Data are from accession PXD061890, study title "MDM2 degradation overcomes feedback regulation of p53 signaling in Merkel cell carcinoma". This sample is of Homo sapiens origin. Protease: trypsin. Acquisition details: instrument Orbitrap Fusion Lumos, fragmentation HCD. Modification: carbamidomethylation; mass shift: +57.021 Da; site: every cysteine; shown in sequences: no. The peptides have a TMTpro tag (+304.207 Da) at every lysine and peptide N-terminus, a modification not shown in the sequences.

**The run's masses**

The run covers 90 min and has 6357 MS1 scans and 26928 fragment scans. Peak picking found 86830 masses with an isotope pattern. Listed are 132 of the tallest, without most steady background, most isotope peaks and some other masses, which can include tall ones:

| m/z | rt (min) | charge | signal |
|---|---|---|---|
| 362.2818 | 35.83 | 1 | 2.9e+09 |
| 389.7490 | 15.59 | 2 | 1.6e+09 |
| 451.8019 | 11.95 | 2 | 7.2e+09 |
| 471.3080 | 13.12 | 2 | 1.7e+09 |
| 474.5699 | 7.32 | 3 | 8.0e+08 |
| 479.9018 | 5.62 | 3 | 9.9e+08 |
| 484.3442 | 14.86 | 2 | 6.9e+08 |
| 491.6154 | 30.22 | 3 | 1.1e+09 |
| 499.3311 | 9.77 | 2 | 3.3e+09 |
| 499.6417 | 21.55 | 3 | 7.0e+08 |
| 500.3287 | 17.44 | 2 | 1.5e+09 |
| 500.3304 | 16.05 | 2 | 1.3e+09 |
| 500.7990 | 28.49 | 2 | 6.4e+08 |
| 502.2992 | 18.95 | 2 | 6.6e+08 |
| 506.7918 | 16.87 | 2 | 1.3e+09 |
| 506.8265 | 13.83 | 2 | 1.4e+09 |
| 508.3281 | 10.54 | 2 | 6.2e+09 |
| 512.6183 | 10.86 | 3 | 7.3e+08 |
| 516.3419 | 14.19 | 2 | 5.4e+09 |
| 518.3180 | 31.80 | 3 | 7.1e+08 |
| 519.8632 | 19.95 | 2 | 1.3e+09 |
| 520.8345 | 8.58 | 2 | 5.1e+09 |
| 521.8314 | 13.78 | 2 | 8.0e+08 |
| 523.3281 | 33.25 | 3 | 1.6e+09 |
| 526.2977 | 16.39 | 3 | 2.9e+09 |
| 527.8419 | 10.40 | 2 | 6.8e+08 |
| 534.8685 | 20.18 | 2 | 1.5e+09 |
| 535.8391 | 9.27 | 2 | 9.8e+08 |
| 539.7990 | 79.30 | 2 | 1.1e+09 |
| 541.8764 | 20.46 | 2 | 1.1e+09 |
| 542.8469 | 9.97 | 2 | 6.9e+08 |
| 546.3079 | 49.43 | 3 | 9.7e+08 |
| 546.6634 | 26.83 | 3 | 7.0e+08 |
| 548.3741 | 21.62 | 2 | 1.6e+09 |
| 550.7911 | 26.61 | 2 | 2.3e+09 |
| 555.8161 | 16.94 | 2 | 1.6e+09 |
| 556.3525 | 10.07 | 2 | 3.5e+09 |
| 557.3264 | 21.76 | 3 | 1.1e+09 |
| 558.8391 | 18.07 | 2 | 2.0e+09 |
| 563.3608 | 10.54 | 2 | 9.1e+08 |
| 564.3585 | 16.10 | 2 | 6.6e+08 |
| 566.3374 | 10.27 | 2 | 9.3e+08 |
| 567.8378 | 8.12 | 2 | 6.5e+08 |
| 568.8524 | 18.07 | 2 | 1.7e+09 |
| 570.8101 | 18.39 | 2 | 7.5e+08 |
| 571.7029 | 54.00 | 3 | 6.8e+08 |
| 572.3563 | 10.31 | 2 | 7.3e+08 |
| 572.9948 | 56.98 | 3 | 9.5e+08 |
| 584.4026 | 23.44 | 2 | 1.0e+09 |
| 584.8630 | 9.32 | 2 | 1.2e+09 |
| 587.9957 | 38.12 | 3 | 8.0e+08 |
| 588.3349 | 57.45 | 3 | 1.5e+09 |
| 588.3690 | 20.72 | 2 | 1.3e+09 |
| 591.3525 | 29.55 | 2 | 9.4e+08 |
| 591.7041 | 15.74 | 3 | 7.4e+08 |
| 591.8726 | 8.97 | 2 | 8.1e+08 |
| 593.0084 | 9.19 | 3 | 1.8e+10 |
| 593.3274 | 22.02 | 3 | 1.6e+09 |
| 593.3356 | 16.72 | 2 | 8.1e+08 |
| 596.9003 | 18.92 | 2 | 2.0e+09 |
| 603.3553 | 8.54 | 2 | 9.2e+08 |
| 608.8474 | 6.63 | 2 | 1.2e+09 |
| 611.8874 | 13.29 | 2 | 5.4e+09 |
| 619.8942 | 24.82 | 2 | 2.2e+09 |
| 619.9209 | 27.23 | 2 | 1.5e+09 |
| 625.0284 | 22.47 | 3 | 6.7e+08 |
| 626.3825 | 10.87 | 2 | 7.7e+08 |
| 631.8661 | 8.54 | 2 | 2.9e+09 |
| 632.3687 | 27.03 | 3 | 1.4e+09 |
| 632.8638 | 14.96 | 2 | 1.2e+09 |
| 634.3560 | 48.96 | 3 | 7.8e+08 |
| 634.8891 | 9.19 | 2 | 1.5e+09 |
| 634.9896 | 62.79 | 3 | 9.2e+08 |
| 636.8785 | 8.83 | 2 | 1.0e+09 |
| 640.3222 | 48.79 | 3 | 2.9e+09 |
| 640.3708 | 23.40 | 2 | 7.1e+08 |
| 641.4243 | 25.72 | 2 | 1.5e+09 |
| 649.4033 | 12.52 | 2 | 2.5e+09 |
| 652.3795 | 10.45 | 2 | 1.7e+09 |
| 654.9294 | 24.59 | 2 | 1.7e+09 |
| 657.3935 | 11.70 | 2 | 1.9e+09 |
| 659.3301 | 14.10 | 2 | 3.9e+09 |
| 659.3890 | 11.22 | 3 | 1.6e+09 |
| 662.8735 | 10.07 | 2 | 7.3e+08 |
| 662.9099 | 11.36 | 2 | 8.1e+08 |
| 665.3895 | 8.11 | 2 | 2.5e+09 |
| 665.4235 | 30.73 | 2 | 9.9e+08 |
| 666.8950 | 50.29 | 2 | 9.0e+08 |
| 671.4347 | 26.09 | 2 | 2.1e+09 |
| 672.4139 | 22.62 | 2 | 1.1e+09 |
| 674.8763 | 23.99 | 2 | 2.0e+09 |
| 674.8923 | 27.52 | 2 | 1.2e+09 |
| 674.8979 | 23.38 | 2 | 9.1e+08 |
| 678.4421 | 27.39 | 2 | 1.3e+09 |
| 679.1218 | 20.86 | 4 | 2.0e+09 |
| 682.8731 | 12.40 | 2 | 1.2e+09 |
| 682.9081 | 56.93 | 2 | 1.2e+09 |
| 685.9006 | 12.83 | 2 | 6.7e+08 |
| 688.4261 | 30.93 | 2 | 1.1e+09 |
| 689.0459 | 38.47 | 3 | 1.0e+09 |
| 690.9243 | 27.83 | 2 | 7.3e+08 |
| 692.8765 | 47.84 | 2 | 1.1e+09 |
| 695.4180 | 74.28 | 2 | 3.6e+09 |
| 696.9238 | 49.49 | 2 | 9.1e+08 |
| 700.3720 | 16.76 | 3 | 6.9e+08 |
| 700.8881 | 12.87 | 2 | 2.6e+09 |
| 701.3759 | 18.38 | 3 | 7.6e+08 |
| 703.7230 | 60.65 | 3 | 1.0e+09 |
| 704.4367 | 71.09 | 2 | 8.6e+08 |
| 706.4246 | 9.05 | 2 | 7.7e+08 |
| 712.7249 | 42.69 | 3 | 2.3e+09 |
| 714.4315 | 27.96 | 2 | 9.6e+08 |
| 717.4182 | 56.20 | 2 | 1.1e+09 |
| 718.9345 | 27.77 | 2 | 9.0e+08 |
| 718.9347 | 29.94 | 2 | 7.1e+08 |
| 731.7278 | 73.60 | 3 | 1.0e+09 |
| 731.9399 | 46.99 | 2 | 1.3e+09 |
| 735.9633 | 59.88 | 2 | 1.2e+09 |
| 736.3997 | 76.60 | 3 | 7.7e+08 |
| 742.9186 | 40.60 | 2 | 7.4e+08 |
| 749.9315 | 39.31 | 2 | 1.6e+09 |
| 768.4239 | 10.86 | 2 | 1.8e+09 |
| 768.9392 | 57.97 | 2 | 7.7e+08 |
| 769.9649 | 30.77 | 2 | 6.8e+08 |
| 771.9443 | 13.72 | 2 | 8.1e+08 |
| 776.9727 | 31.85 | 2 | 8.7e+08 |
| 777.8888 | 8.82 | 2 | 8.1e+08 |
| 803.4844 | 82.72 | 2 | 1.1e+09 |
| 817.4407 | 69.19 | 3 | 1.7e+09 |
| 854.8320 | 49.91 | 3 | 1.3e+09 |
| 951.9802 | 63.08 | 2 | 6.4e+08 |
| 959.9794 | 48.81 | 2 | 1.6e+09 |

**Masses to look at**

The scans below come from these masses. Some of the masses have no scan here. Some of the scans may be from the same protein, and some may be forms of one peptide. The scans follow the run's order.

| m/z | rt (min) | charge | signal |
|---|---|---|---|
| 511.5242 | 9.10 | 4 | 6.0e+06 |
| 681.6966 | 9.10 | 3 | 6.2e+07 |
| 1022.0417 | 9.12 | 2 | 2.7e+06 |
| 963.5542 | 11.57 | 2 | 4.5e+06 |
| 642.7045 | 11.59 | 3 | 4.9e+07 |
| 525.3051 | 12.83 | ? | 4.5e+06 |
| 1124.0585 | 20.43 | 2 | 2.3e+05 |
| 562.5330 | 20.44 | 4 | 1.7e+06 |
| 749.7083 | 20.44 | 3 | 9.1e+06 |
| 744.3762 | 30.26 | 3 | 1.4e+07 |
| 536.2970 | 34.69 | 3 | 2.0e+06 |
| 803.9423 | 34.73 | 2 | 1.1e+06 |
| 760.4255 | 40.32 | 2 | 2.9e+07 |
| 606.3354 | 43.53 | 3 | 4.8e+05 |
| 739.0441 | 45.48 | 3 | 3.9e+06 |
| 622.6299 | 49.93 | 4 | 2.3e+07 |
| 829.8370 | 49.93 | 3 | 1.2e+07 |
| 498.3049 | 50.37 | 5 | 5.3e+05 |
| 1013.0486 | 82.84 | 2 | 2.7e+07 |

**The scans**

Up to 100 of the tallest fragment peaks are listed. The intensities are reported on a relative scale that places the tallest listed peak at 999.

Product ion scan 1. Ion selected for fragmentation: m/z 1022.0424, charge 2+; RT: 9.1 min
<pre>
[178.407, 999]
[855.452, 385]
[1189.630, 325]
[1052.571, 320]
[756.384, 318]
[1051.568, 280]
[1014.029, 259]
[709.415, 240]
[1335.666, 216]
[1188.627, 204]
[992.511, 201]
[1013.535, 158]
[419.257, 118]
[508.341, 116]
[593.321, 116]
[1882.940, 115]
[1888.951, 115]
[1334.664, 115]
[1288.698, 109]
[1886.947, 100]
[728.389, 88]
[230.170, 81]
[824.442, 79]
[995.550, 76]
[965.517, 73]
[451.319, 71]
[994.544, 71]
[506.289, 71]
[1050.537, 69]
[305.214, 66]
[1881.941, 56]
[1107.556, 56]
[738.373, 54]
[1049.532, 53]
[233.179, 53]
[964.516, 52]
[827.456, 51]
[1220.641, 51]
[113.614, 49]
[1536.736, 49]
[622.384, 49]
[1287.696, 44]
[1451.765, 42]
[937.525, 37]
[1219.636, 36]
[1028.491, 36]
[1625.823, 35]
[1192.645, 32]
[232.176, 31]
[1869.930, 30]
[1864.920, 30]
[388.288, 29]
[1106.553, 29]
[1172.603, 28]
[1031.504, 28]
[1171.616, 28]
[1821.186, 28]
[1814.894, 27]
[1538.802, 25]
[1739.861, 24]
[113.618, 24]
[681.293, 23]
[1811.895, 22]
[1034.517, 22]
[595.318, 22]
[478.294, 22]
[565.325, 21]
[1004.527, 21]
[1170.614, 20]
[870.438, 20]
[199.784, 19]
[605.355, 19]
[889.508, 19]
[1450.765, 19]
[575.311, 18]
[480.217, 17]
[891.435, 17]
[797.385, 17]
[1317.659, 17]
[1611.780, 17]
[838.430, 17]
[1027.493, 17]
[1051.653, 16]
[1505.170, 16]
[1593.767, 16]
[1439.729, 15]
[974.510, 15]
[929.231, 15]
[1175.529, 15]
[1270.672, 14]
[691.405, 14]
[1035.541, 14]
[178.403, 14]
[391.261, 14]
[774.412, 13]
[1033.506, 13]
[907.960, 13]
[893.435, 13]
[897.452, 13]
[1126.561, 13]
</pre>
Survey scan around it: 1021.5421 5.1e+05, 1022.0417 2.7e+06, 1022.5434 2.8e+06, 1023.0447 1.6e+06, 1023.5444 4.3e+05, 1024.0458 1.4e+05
Explained peaks: y1 451.319, y2 508.341, y3 622.384, y4 709.415, y5 824.442, y6 937.525, y7 994.544, y8 1051.568, y9 1188.627, y10 1287.696, y11 1450.765, b1 419.257, b2 506.289, b3 593.321, b4 756.384, b5 855.452, b6 992.511, b7 1049.532, b8 1106.553, b9 1219.636, b10 1334.664, y3-NH3 605.355, y4-H2O 691.405, y9-H2O 1170.614, y10-NH3 1270.672, b3-H2O 575.311, b4-H2O 738.373, b5-NH3 838.430, a1 391.261, a2 478.294, a3 565.325, a4 728.389, a5 827.456, a6 964.516, precursor-NH3^2+ 1013.535, whole tag 305.214, y7 iso1 995.550, precursor-NH3^2+ iso1 1014.029, b7 iso1 1050.537, y8 iso1 1052.571, y9-H2O iso1 1171.616, b9 iso1 1220.641
Proposed peptide: NSSYVHGGLDSNGK (0.99)
From: Ras GTPase-activating protein-binding protein 1 (G3BP1, Q13283)

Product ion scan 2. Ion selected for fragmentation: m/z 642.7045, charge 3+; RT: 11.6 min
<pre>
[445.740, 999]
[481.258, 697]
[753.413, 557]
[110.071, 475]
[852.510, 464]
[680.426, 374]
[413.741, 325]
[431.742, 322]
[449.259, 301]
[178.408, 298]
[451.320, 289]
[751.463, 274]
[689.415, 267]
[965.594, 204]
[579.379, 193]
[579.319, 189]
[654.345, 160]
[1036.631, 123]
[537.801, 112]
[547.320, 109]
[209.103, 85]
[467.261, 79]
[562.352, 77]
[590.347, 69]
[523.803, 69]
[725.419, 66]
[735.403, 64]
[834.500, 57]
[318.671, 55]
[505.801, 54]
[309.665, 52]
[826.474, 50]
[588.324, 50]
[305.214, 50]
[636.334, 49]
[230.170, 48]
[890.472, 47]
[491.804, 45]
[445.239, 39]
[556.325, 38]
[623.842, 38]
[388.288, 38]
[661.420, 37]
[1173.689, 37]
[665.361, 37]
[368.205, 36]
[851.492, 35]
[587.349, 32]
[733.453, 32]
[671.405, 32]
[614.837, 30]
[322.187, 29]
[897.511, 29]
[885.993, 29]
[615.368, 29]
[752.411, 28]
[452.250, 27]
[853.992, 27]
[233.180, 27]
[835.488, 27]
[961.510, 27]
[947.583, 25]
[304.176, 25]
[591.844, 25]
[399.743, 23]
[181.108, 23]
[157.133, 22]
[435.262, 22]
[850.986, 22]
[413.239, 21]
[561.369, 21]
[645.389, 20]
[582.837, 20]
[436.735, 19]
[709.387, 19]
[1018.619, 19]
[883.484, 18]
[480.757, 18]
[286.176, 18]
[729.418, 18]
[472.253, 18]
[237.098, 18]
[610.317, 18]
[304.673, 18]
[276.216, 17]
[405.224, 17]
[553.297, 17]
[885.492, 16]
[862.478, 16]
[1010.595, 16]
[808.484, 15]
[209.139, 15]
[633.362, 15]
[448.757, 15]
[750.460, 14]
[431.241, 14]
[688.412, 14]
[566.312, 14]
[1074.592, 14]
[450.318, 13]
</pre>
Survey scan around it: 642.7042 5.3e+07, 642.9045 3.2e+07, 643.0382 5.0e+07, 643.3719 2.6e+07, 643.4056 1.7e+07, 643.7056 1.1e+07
Explained peaks: y1 451.320, y2 579.379, y3 680.426, y4 751.463, y5 852.510, y6 965.594, y7 1036.631, y8 1173.689, y8^2+ 587.349, b1 452.250, b2 553.297, b3 654.345, b4 753.413, b5 890.472, b5^2+ 445.740, b6 961.510, b6^2+ 481.258, b7 1074.592, b7^2+ 537.801, b8^2+ 588.324, b9^2+ 623.842, y2-H2O 561.369, y2-NH3 562.352, y4-H2O 733.453, y5-H2O 834.500, y5-NH3 835.488, y6-H2O 947.583, y7-H2O 1018.619, y11-NH3^2+ 729.418, b3-CH4SO 590.347, b3-H2O 636.334, b4-CH4SO 689.415, b4-H2O 735.403, b5-CH4SO 826.474, b5-H2O^2+ 436.735, b6-CH4SO 897.511, b6-H2O^2+ 472.253, b7-CH4SO 1010.595, b8-H2O^2+ 579.319, b9-H2O^2+ 614.837, b10-H2O^2+ 665.361, a4 725.419, a5 862.478, internal-HA-CO 181.108, internal-HA 209.103, internal-AIT 286.176, internal-HAI 322.187, imm H 110.071, whole tag 305.214
Proposed peptide: M[Oxidation]TTVHAITATQK (0.99)
From: Glyceraldehyde-3-phosphate dehydrogenase (GAPDH, P04406)

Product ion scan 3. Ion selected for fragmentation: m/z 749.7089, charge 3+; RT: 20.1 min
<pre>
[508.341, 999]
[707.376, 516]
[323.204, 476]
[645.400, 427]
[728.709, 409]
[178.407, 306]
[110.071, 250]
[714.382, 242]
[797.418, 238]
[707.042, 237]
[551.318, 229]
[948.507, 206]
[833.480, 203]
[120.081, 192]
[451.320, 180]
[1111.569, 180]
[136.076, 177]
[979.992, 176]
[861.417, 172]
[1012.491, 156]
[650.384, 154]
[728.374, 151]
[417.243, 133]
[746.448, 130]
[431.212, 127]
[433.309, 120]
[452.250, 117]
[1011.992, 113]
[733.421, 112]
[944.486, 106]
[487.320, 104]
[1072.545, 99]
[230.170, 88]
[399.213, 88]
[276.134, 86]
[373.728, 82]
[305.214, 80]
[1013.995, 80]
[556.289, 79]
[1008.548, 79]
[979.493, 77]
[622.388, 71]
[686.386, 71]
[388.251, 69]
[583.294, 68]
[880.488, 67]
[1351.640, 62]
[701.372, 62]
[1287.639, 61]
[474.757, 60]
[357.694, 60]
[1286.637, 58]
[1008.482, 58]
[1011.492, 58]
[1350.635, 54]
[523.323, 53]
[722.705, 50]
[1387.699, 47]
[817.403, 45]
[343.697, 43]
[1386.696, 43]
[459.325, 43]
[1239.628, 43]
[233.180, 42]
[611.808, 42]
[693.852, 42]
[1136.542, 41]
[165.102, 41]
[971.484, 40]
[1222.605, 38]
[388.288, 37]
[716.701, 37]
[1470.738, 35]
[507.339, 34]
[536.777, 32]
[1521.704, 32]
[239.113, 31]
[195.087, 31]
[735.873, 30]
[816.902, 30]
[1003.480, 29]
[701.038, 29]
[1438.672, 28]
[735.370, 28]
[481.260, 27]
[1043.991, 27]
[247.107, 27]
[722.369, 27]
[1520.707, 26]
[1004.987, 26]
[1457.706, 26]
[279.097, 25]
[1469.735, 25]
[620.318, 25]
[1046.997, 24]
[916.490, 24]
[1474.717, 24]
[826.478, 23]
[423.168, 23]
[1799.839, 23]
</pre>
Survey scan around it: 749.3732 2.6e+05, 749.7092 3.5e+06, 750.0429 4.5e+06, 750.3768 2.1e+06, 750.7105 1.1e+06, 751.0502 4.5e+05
Explained peaks: y1 451.320, y2 508.341, y3 645.400, y3^2+ 323.204, y4 746.448, y4^2+ 373.728, y5 833.480, y5^2+ 417.243, y6 948.507, y6^2+ 474.757, y7 1111.569, y7^2+ 556.289, y8 1239.628, y8^2+ 620.318, y9 1386.696, y9^2+ 693.852, b1 452.250, b2 551.318, b3 714.382, b4 861.417, b5 1008.482, b6 1136.542, y1-H2O 433.309, y8-NH3 1222.605, y8-NH3^2+ 611.808, y10-CH4SO 1469.735, b2-CH4SO 487.320, b3-CH4SO 650.384, b4-CH4SO 797.418, b5-CH4SO 944.486, b6-CH4SO 1072.545, b8-CH4SO 1350.635, a2 523.323, a3 686.386, precursor-CH4SO^3+ 728.374, internal-HG 195.087, internal-TH 239.113, internal-FQ 276.134, internal-YD 279.097, internal-M[Oxidation]FQ 423.168, imm H 110.071, imm F 120.081, imm Y 136.076, whole tag 305.214, b8-CH4SO iso1 1351.640, y9 iso1 1387.699, y10-CH4SO iso1 1470.738
Proposed peptide: M[Oxidation]VYM[Oxidation]FQYDSTHGK (0.99)
From: Glyceraldehyde-3-phosphate dehydrogenase (GAPDH, P04406)

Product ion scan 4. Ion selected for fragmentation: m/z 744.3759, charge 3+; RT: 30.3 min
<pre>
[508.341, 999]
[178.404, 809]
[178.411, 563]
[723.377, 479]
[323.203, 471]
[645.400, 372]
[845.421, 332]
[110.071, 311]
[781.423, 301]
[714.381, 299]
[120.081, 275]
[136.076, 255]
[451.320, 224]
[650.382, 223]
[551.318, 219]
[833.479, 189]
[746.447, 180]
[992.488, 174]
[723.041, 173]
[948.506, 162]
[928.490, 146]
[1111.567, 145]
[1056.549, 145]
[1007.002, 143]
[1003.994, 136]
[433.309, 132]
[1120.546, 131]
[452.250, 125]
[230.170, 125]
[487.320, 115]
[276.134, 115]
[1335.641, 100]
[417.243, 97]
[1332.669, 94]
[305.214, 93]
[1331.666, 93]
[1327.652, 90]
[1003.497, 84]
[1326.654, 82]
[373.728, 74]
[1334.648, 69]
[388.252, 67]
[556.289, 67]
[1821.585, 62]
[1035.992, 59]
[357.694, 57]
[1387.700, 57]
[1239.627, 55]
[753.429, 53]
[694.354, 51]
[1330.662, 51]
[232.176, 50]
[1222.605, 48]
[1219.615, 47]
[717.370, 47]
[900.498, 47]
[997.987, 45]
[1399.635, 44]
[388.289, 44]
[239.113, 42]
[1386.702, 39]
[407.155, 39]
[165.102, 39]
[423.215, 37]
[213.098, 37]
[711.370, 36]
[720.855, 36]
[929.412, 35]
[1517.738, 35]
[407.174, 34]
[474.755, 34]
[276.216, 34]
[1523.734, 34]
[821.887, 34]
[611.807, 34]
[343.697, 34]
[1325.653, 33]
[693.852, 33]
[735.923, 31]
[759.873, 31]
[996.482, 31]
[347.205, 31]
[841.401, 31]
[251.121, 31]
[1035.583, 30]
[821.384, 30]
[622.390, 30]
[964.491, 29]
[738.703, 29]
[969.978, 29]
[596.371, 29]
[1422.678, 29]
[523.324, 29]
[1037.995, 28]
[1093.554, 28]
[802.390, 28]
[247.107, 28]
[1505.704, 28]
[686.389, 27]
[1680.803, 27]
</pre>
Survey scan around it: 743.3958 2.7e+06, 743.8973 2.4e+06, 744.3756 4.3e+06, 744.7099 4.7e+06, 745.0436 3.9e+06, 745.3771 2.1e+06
Compared with scan 3, the neutral mass is about 16.00 Da lighter. Shared peaks include that scan's y5^2+, y6, y6^2+, y7, y7^2+, y8, y9 and y9^2+. Shifted by that mass: that scan's b4 to 845.421, b5 to 992.488, b6 to 1120.546.
Explained peaks: y1 451.320, y2 508.341, y3 645.400, y3^2+ 323.203, y4 746.447, y4^2+ 373.728, y5 833.479, y5^2+ 417.243, y6 948.506, y6^2+ 474.755, y7 1111.567, y7^2+ 556.289, y8 1239.627, y9 1386.702, y9^2+ 693.852, y10 1517.738, y11 1680.803, b1 452.250, b2 551.318, b3 714.381, b4 845.421, b5 992.488, b6 1120.546, y1-H2O 433.309, y7-H2O 1093.554, y8-NH3 1222.605, y8-NH3^2+ 611.807, b2-CH4SO 487.320, b3-CH4SO 650.382, b4-CH4SO 781.423, b5-CH4SO 928.490, b6-CH4SO 1056.549, b7-CH4SO 1219.615, b8-CH4SO 1334.648, a2 523.324, a3 686.389, a5 964.491, precursor-CH4SO^3+ 723.041, precursor-NH3^3+ 738.703, internal-TH 239.113, internal-FQ 276.134, internal-QYD 407.155, internal-MFQ 407.174, imm H 110.071, imm F 120.081, imm Y 136.076, whole tag 305.214, y9^2+ iso1 694.354, b8-CH4SO iso1 1335.641, y9 iso1 1387.700
Proposed peptide: M[Oxidation]VYMFQYDSTHGK (0.99)
From: Glyceraldehyde-3-phosphate dehydrogenase (GAPDH, P04406)

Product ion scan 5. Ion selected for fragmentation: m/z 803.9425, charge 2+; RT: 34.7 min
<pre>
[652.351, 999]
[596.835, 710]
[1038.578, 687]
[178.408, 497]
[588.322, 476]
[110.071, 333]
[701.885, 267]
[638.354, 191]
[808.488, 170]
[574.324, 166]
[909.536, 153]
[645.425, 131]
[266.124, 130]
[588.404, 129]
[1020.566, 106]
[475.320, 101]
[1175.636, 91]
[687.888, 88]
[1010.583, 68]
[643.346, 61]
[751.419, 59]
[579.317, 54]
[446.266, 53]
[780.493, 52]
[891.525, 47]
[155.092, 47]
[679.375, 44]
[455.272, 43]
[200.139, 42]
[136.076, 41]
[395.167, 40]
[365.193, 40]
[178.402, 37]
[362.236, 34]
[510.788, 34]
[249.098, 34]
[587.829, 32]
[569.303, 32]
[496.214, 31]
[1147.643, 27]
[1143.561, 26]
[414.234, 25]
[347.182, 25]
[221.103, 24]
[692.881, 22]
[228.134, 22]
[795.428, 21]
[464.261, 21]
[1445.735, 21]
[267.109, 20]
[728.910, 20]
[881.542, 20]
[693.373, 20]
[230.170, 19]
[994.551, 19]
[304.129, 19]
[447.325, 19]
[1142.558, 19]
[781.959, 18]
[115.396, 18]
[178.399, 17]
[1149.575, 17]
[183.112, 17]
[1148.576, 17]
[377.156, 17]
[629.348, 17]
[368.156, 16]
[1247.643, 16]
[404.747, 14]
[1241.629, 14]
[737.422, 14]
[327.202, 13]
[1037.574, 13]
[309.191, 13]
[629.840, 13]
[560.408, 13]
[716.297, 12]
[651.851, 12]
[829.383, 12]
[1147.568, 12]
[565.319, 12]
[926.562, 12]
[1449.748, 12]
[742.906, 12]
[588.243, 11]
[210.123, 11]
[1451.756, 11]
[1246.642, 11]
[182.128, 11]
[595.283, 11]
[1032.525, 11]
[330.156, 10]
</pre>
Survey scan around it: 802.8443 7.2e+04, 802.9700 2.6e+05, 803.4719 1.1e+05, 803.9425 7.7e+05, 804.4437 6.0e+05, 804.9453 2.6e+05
Explained peaks: y5 569.303, b1 362.236, b2 475.320, b3 588.404, b4 645.425, b5 808.488, b6 909.536, b7 1038.578, b8 1175.636, b8^2+ 588.322, b9^2+ 652.351, b10^2+ 701.885, b11^2+ 751.419, y4-H2O 414.234, b6-H2O 891.525, b7-H2O 1020.566, b8-H2O^2+ 579.317, b9-H2O^2+ 643.346, b10-H2O^2+ 692.881, b10-NH3^2+ 693.373, b11-NH3^2+ 742.906, a2 447.325, a3 560.408, a5 780.493, a6 881.542, a7 1010.583, a8 1147.643, precursor-NH3^2+ 795.428, internal-QV-CO 200.139, internal-QV 228.134, internal-EH-H2O 249.098, internal-HQ 266.124, internal-EH 267.109, internal-QVV 327.202, internal-HQV 365.193, internal-TEH 368.156, internal-EHQ-H2O 377.156, internal-EHQ 395.167, internal-HQVV 464.261, internal-TEHQ 496.214, imm H 110.071, imm Y 136.076
Proposed peptide: GILGYTEHQVVS (0.99)
From: Glyceraldehyde-3-phosphate dehydrogenase (GAPDH, P04406)

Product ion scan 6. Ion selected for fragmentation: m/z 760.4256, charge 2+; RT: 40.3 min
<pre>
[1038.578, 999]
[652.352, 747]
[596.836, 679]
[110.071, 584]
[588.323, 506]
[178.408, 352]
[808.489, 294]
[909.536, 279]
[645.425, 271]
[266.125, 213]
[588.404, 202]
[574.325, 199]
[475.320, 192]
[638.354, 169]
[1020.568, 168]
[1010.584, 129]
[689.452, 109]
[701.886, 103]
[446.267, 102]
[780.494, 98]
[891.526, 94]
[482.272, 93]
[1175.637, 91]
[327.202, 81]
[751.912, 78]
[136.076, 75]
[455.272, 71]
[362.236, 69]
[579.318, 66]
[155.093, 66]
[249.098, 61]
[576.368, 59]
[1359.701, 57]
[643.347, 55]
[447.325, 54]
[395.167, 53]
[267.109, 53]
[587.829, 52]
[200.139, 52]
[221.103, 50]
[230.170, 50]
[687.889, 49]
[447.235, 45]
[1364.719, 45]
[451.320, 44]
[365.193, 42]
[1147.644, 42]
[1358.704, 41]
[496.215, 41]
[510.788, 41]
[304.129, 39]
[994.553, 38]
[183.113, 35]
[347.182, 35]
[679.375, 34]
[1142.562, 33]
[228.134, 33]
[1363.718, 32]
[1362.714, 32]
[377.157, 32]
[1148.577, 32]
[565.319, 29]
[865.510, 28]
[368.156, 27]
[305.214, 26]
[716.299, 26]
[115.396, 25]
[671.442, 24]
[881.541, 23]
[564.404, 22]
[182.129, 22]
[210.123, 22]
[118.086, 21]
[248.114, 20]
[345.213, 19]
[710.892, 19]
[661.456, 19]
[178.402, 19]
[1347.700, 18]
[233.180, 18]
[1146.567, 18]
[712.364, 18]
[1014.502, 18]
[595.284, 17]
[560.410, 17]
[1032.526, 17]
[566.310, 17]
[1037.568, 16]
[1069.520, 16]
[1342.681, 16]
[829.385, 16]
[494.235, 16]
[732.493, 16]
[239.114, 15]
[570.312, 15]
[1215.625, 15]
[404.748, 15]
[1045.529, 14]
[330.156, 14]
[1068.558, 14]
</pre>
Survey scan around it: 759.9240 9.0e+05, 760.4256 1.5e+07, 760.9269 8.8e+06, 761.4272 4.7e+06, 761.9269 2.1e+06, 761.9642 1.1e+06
Against scan 5, this peptide measures about 87.03 Da lighter. Shared peaks include scan 5's b4, b5, b6, b7, b8, b8^2+, b9^2+ and b10^2+. Shifted by that mass: scan 5's y5 to 482.272 (y4 here).
Explained peaks: y1 118.086, y3 345.213, y4 482.272, y6 712.364, y9 1045.529, b1 362.236, b2 475.320, b3 588.404, b4 645.425, b5 808.489, b6 909.536, b7 1038.578, b8 1175.637, b8^2+ 588.323, b9^2+ 652.352, b10^2+ 701.886, y3-H2O 327.202, b6-H2O 891.526, b7-H2O 1020.568, b8-H2O^2+ 579.318, b9-H2O^2+ 643.347, a2 447.325, a3 560.410, a5 780.494, a6 881.541, a7 1010.584, a8 1147.644, precursor-NH3^2+ 751.912, internal-QV-CO 200.139, internal-QV 228.134, internal-EH-CO 239.114, internal-EH-H2O 249.098, internal-HQ 266.125, internal-EH 267.109, internal-HQV 365.193, internal-TEH 368.156, internal-EHQ-H2O 377.157, internal-EHQ 395.167, internal-EHQV 494.235, internal-TEHQ 496.215, imm H 110.071, imm Y 136.076, whole tag 305.214
Proposed peptide: GILGYTEHQVV (0.99)
From: Glyceraldehyde-3-phosphate dehydrogenase (GAPDH, P04406)

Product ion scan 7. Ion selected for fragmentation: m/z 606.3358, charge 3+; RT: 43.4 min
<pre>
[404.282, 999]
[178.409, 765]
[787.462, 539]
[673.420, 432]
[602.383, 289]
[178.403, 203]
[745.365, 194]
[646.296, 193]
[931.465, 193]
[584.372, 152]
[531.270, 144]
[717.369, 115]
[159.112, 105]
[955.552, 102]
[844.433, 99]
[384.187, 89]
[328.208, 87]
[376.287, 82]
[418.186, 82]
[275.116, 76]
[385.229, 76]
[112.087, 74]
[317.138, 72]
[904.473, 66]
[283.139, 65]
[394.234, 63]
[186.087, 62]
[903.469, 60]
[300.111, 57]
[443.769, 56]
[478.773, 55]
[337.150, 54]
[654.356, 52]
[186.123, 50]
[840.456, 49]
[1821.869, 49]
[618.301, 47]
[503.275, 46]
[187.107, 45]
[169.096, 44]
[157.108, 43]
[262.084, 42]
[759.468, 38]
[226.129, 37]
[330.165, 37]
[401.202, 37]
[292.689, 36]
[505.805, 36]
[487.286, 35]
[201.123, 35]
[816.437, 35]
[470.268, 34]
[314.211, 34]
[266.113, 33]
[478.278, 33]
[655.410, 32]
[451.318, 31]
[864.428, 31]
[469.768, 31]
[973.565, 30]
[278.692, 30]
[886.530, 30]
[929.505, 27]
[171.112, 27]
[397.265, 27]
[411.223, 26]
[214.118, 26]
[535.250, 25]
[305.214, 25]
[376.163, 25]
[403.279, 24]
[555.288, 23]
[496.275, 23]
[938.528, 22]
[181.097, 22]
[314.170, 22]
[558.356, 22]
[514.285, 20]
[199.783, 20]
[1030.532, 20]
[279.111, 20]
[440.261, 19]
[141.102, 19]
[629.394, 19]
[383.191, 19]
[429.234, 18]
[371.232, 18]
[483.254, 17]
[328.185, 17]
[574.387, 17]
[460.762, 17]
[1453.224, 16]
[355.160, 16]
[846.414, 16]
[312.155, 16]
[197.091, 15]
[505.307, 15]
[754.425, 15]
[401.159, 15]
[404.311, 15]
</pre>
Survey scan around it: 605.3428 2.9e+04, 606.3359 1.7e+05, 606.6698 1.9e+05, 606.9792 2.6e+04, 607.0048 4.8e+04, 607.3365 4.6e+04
Explained peaks: no ion series assigned
Proposed peptide: unidentified

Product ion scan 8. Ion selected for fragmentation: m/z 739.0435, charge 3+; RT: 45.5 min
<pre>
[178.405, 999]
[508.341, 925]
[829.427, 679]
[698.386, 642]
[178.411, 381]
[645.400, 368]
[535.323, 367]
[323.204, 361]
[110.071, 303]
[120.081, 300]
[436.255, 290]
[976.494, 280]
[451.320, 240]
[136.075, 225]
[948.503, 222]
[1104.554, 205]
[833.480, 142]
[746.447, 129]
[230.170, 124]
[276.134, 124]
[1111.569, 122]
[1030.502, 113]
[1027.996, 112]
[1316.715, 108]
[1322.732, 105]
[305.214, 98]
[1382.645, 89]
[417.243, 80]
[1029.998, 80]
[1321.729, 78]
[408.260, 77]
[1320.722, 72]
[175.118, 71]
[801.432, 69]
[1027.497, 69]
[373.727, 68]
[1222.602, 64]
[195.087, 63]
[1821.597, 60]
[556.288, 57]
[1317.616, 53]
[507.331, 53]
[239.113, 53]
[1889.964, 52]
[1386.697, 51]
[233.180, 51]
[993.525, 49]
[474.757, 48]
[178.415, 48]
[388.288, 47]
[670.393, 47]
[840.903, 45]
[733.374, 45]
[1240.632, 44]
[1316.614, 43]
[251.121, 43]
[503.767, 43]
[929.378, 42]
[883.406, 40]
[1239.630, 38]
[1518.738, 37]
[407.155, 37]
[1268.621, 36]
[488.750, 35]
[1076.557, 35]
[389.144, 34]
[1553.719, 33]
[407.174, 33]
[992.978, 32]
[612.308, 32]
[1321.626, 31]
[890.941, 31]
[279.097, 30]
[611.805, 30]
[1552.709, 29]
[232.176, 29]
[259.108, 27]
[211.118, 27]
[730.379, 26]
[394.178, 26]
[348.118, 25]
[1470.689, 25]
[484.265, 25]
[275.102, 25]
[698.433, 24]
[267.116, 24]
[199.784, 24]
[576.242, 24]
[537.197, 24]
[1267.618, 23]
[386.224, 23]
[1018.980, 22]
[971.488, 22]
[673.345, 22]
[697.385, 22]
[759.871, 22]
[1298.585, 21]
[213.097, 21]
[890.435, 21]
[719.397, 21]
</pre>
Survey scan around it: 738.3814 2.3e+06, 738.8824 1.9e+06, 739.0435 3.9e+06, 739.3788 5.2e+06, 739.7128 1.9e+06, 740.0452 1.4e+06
Against scan 4, the neutral mass is about 16.00 Da lighter. Shared peaks include that scan's y5, y5^2+, y6, y6^2+, y7, y7^2+, y8 and y9. Moved by the same mass: scan 4's b1 to 436.255, b2 to 535.323, b3 to 698.386, b4 to 829.427, b5 to 976.494.
Explained peaks: y1 451.320, y2 508.341, y3 645.400, y3^2+ 323.204, y4 746.447, y4^2+ 373.727, y5 833.480, y5^2+ 417.243, y6 948.503, y6^2+ 474.757, y7 1111.569, y7^2+ 556.288, y8 1239.630, y9 1386.697, y11^2+ 840.903, y12^2+ 890.435, b1 436.255, b2 535.323, b3 698.386, b4 829.427, b5 976.494, b6 1104.554, b7 1267.618, b8 1382.645, y8-NH3 1222.602, y8-NH3^2+ 611.805, b10-H2O 1552.709, a1 408.260, a2 507.331, a3 670.393, a4 801.432, a6 1076.557, precursor-NH3^3+ 733.374, internal-HG 195.087, internal-TH-CO 211.118, internal-TH 239.113, internal-FQ 276.134, internal-YD 279.097, internal-VYM 394.178, internal-QYD 407.155, internal-MFQ 407.174, imm H 110.071, imm F 120.081, imm Y 136.075, whole tag 305.214, y8-NH3^2+ iso1 612.308, y12^2+ iso1 890.941, y8 iso1 1240.632, b10-H2O iso1 1553.719
Proposed peptide: MVYMFQYDSTHGK (0.99)
From: Glyceraldehyde-3-phosphate dehydrogenase (GAPDH, P04406)

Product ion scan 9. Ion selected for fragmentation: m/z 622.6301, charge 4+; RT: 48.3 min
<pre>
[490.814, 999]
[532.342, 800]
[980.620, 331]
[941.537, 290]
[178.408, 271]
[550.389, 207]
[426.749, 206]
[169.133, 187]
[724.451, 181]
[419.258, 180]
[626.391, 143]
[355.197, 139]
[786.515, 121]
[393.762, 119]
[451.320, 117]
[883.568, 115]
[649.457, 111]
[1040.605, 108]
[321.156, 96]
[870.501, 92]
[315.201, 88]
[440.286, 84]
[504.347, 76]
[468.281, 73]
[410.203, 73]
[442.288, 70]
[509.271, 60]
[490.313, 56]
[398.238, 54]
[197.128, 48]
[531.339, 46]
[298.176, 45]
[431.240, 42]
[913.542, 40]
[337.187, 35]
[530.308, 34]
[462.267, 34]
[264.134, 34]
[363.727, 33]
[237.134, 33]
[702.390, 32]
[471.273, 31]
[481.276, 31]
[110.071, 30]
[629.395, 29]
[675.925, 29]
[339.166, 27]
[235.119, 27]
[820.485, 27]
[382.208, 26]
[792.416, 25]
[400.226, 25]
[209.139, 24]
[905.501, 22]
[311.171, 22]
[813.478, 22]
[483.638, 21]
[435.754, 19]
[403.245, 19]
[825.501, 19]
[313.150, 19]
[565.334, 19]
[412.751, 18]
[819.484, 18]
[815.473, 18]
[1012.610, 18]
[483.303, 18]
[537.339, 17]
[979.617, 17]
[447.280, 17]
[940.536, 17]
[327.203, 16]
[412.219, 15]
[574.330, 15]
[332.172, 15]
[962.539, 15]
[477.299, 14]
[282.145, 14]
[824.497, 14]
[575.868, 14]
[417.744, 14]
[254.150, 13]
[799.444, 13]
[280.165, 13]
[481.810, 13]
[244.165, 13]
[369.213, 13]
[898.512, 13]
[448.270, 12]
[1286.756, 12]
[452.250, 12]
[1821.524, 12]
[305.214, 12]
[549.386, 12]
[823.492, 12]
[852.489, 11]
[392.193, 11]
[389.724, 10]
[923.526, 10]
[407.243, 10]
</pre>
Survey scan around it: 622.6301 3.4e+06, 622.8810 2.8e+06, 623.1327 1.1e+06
Explained peaks: y1 451.320, y2 550.389, y3 649.457, y4 786.515, y4^2+ 393.762, y5 883.568, y5^2+ 442.288, y6 980.620, y6^2+ 490.814, y8^2+ 575.868, y9^2+ 626.391, y10^2+ 675.925, y11^2+ 724.451, y11^3+ 483.303, b1 419.258, b2 532.342, b3 629.395, b5 813.478, b6 870.501, b7 941.537, b8 1040.605, b6-H2O 852.489, b7-H2O 923.526, a2 504.347, a7 913.542, a8 1012.610, internal-VP-CO 169.133, internal-VP 197.128, internal-HV-CO 209.139, internal-PH 235.119, internal-HV 237.134, internal-PPS-H2O 264.134, internal-PVT-H2O 280.165, internal-PPS 282.145, internal-PVT 298.176, internal-PSGA 313.150, internal-PPH 332.172, internal-PPSG 339.166, internal-PVTG 355.197, internal-TGIP 369.213, internal-PPSGA 410.203, internal-PSGAV 412.219, internal-PPHV 431.240, internal-PVTGI 468.281, internal-PPSGAV 509.271, internal-PPHVV 530.308, internal-PVTGIP 565.334, imm H 110.071, whole tag 305.214, y11^3+ iso1 483.638
Proposed peptide: NLPPSGAVPVTGIPPHVVK (0.99)
From: Ras GTPase-activating protein-binding protein 1 (G3BP1, Q13283)

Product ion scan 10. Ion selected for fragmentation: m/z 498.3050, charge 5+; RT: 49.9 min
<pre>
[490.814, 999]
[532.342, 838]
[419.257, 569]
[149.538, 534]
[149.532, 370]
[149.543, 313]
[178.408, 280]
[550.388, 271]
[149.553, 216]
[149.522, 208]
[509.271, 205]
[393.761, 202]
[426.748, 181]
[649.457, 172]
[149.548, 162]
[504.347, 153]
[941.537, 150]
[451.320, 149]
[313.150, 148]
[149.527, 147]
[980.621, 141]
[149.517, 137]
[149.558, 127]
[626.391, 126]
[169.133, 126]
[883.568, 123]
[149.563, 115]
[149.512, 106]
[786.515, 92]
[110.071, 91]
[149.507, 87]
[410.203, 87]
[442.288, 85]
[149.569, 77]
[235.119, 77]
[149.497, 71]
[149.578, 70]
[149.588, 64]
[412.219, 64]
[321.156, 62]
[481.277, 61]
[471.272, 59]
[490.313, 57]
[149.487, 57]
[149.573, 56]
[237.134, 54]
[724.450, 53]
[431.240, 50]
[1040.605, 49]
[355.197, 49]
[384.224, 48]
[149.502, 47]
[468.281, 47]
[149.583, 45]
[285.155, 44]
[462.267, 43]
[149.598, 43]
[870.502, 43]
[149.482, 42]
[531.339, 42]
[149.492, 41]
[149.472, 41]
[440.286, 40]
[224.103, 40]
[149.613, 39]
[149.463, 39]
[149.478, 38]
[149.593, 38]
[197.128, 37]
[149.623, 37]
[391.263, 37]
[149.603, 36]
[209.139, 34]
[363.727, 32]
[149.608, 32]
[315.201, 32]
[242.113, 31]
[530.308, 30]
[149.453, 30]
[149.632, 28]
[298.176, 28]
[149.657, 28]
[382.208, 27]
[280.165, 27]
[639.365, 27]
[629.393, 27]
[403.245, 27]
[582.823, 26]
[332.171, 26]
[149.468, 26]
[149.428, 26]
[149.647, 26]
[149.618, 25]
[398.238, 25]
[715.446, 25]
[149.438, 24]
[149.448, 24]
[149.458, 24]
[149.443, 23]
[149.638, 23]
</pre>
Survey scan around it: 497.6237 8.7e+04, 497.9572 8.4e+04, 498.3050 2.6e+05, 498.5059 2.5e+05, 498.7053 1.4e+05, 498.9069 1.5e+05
Same neutral mass as scan 9, in a different charge state, but 2 min later. Shared peaks include scan 9's y4, y4^2+, y5, y5^2+, y6, y6^2+, y9^2+ and y11^2+.
Explained peaks: y1 451.320, y2 550.388, y3 649.457, y4 786.515, y4^2+ 393.761, y5 883.568, y5^2+ 442.288, y6 980.621, y6^2+ 490.814, y9^2+ 626.391, y11^2+ 724.450, b1 419.257, b2 532.342, b3 629.393, b6 870.502, b7 941.537, b8 1040.605, y11-H2O^2+ 715.446, a1 391.263, a2 504.347, internal-VP-CO 169.133, internal-VP 197.128, internal-HV-CO 209.139, internal-PSG-H2O 224.103, internal-PH 235.119, internal-HV 237.134, internal-PSG 242.113, internal-PVT-H2O 280.165, internal-PVT 298.176, internal-PSGA 313.150, internal-PPH 332.171, internal-PVTG 355.197, internal-PPSGA 410.203, internal-PSGAV 412.219, internal-PPHV 431.240, internal-PVTGI 468.281, internal-PPSGAV 509.271, internal-PPHVV 530.308, imm H 110.071
Proposed peptide: NLPPSGAVPVTGIPPHVVK (0.99)
From: Ras GTPase-activating protein-binding protein 1 (G3BP1, Q13283)

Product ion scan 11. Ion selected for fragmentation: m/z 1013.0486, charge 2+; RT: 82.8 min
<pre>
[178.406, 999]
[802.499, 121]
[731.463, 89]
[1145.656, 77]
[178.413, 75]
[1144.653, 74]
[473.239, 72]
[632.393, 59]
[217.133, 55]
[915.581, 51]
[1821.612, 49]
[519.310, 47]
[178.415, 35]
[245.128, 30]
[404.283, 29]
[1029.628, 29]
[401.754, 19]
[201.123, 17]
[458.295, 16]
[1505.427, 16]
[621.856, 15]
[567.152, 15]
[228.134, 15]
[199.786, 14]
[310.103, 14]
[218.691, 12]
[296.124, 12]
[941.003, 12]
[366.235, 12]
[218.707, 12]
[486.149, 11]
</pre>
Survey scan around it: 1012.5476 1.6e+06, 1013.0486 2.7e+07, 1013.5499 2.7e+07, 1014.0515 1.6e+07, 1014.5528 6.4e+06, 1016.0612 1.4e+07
Explained peaks: y2 296.124, b1 404.283, b2 519.310, b3 632.393, b4 731.463, b5 802.499, b6 915.581, b7 1029.628, b8 1144.653, internal-DPFI 473.239, b8 iso1 1145.656
Proposed peptide: VDIVAINDPFIDLNY (0.99)
From: Glyceraldehyde-3-phosphate dehydrogenase (GAPDH, P04406)

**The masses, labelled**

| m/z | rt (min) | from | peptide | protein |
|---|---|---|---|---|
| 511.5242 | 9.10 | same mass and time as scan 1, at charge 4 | NSSYVHGGLDSNGK | G3BP1 |
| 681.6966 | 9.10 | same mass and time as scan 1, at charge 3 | NSSYVHGGLDSNGK | G3BP1 |
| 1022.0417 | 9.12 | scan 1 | NSSYVHGGLDSNGK | G3BP1 |
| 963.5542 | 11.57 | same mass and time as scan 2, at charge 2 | M[Oxidation]TTVHAITATQK | GAPDH |
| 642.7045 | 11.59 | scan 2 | M[Oxidation]TTVHAITATQK | GAPDH |
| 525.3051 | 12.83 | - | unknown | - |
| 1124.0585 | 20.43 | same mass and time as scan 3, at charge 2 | M[Oxidation]VYM[Oxidation]FQYDSTHGK | GAPDH |
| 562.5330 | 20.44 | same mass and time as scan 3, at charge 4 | M[Oxidation]VYM[Oxidation]FQYDSTHGK | GAPDH |
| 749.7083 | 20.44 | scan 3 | M[Oxidation]VYM[Oxidation]FQYDSTHGK | GAPDH |
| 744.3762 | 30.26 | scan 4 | M[Oxidation]VYMFQYDSTHGK | GAPDH |
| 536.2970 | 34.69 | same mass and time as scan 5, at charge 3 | GILGYTEHQVVS | GAPDH |
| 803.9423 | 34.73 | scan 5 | GILGYTEHQVVS | GAPDH |
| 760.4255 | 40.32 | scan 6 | GILGYTEHQVV | GAPDH |
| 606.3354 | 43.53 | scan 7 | unknown | - |
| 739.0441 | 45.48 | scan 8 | MVYMFQYDSTHGK | GAPDH |
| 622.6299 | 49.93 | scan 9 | NLPPSGAVPVTGIPPHVVK | G3BP1 |
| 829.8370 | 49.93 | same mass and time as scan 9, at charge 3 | NLPPSGAVPVTGIPPHVVK | G3BP1 |
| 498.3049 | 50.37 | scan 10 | NLPPSGAVPVTGIPPHVVK | G3BP1 |
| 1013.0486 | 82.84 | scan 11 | VDIVAINDPFIDLNY | GAPDH |

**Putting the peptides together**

- Scans 1, 9 and 10: 2 peptides of Ras GTPase-activating protein-binding protein 1 (G3BP1, Q13283). These scans cover residues 37-50 and 258-276 of its 466 residues.
- Scans 2, 3, 4, 5, 6, 8 and 11: 5 peptides of Glyceraldehyde-3-phosphate dehydrogenase (GAPDH, P04406). These scans cover residues 28-55, 175-186 and 272-283 of its 335 residues.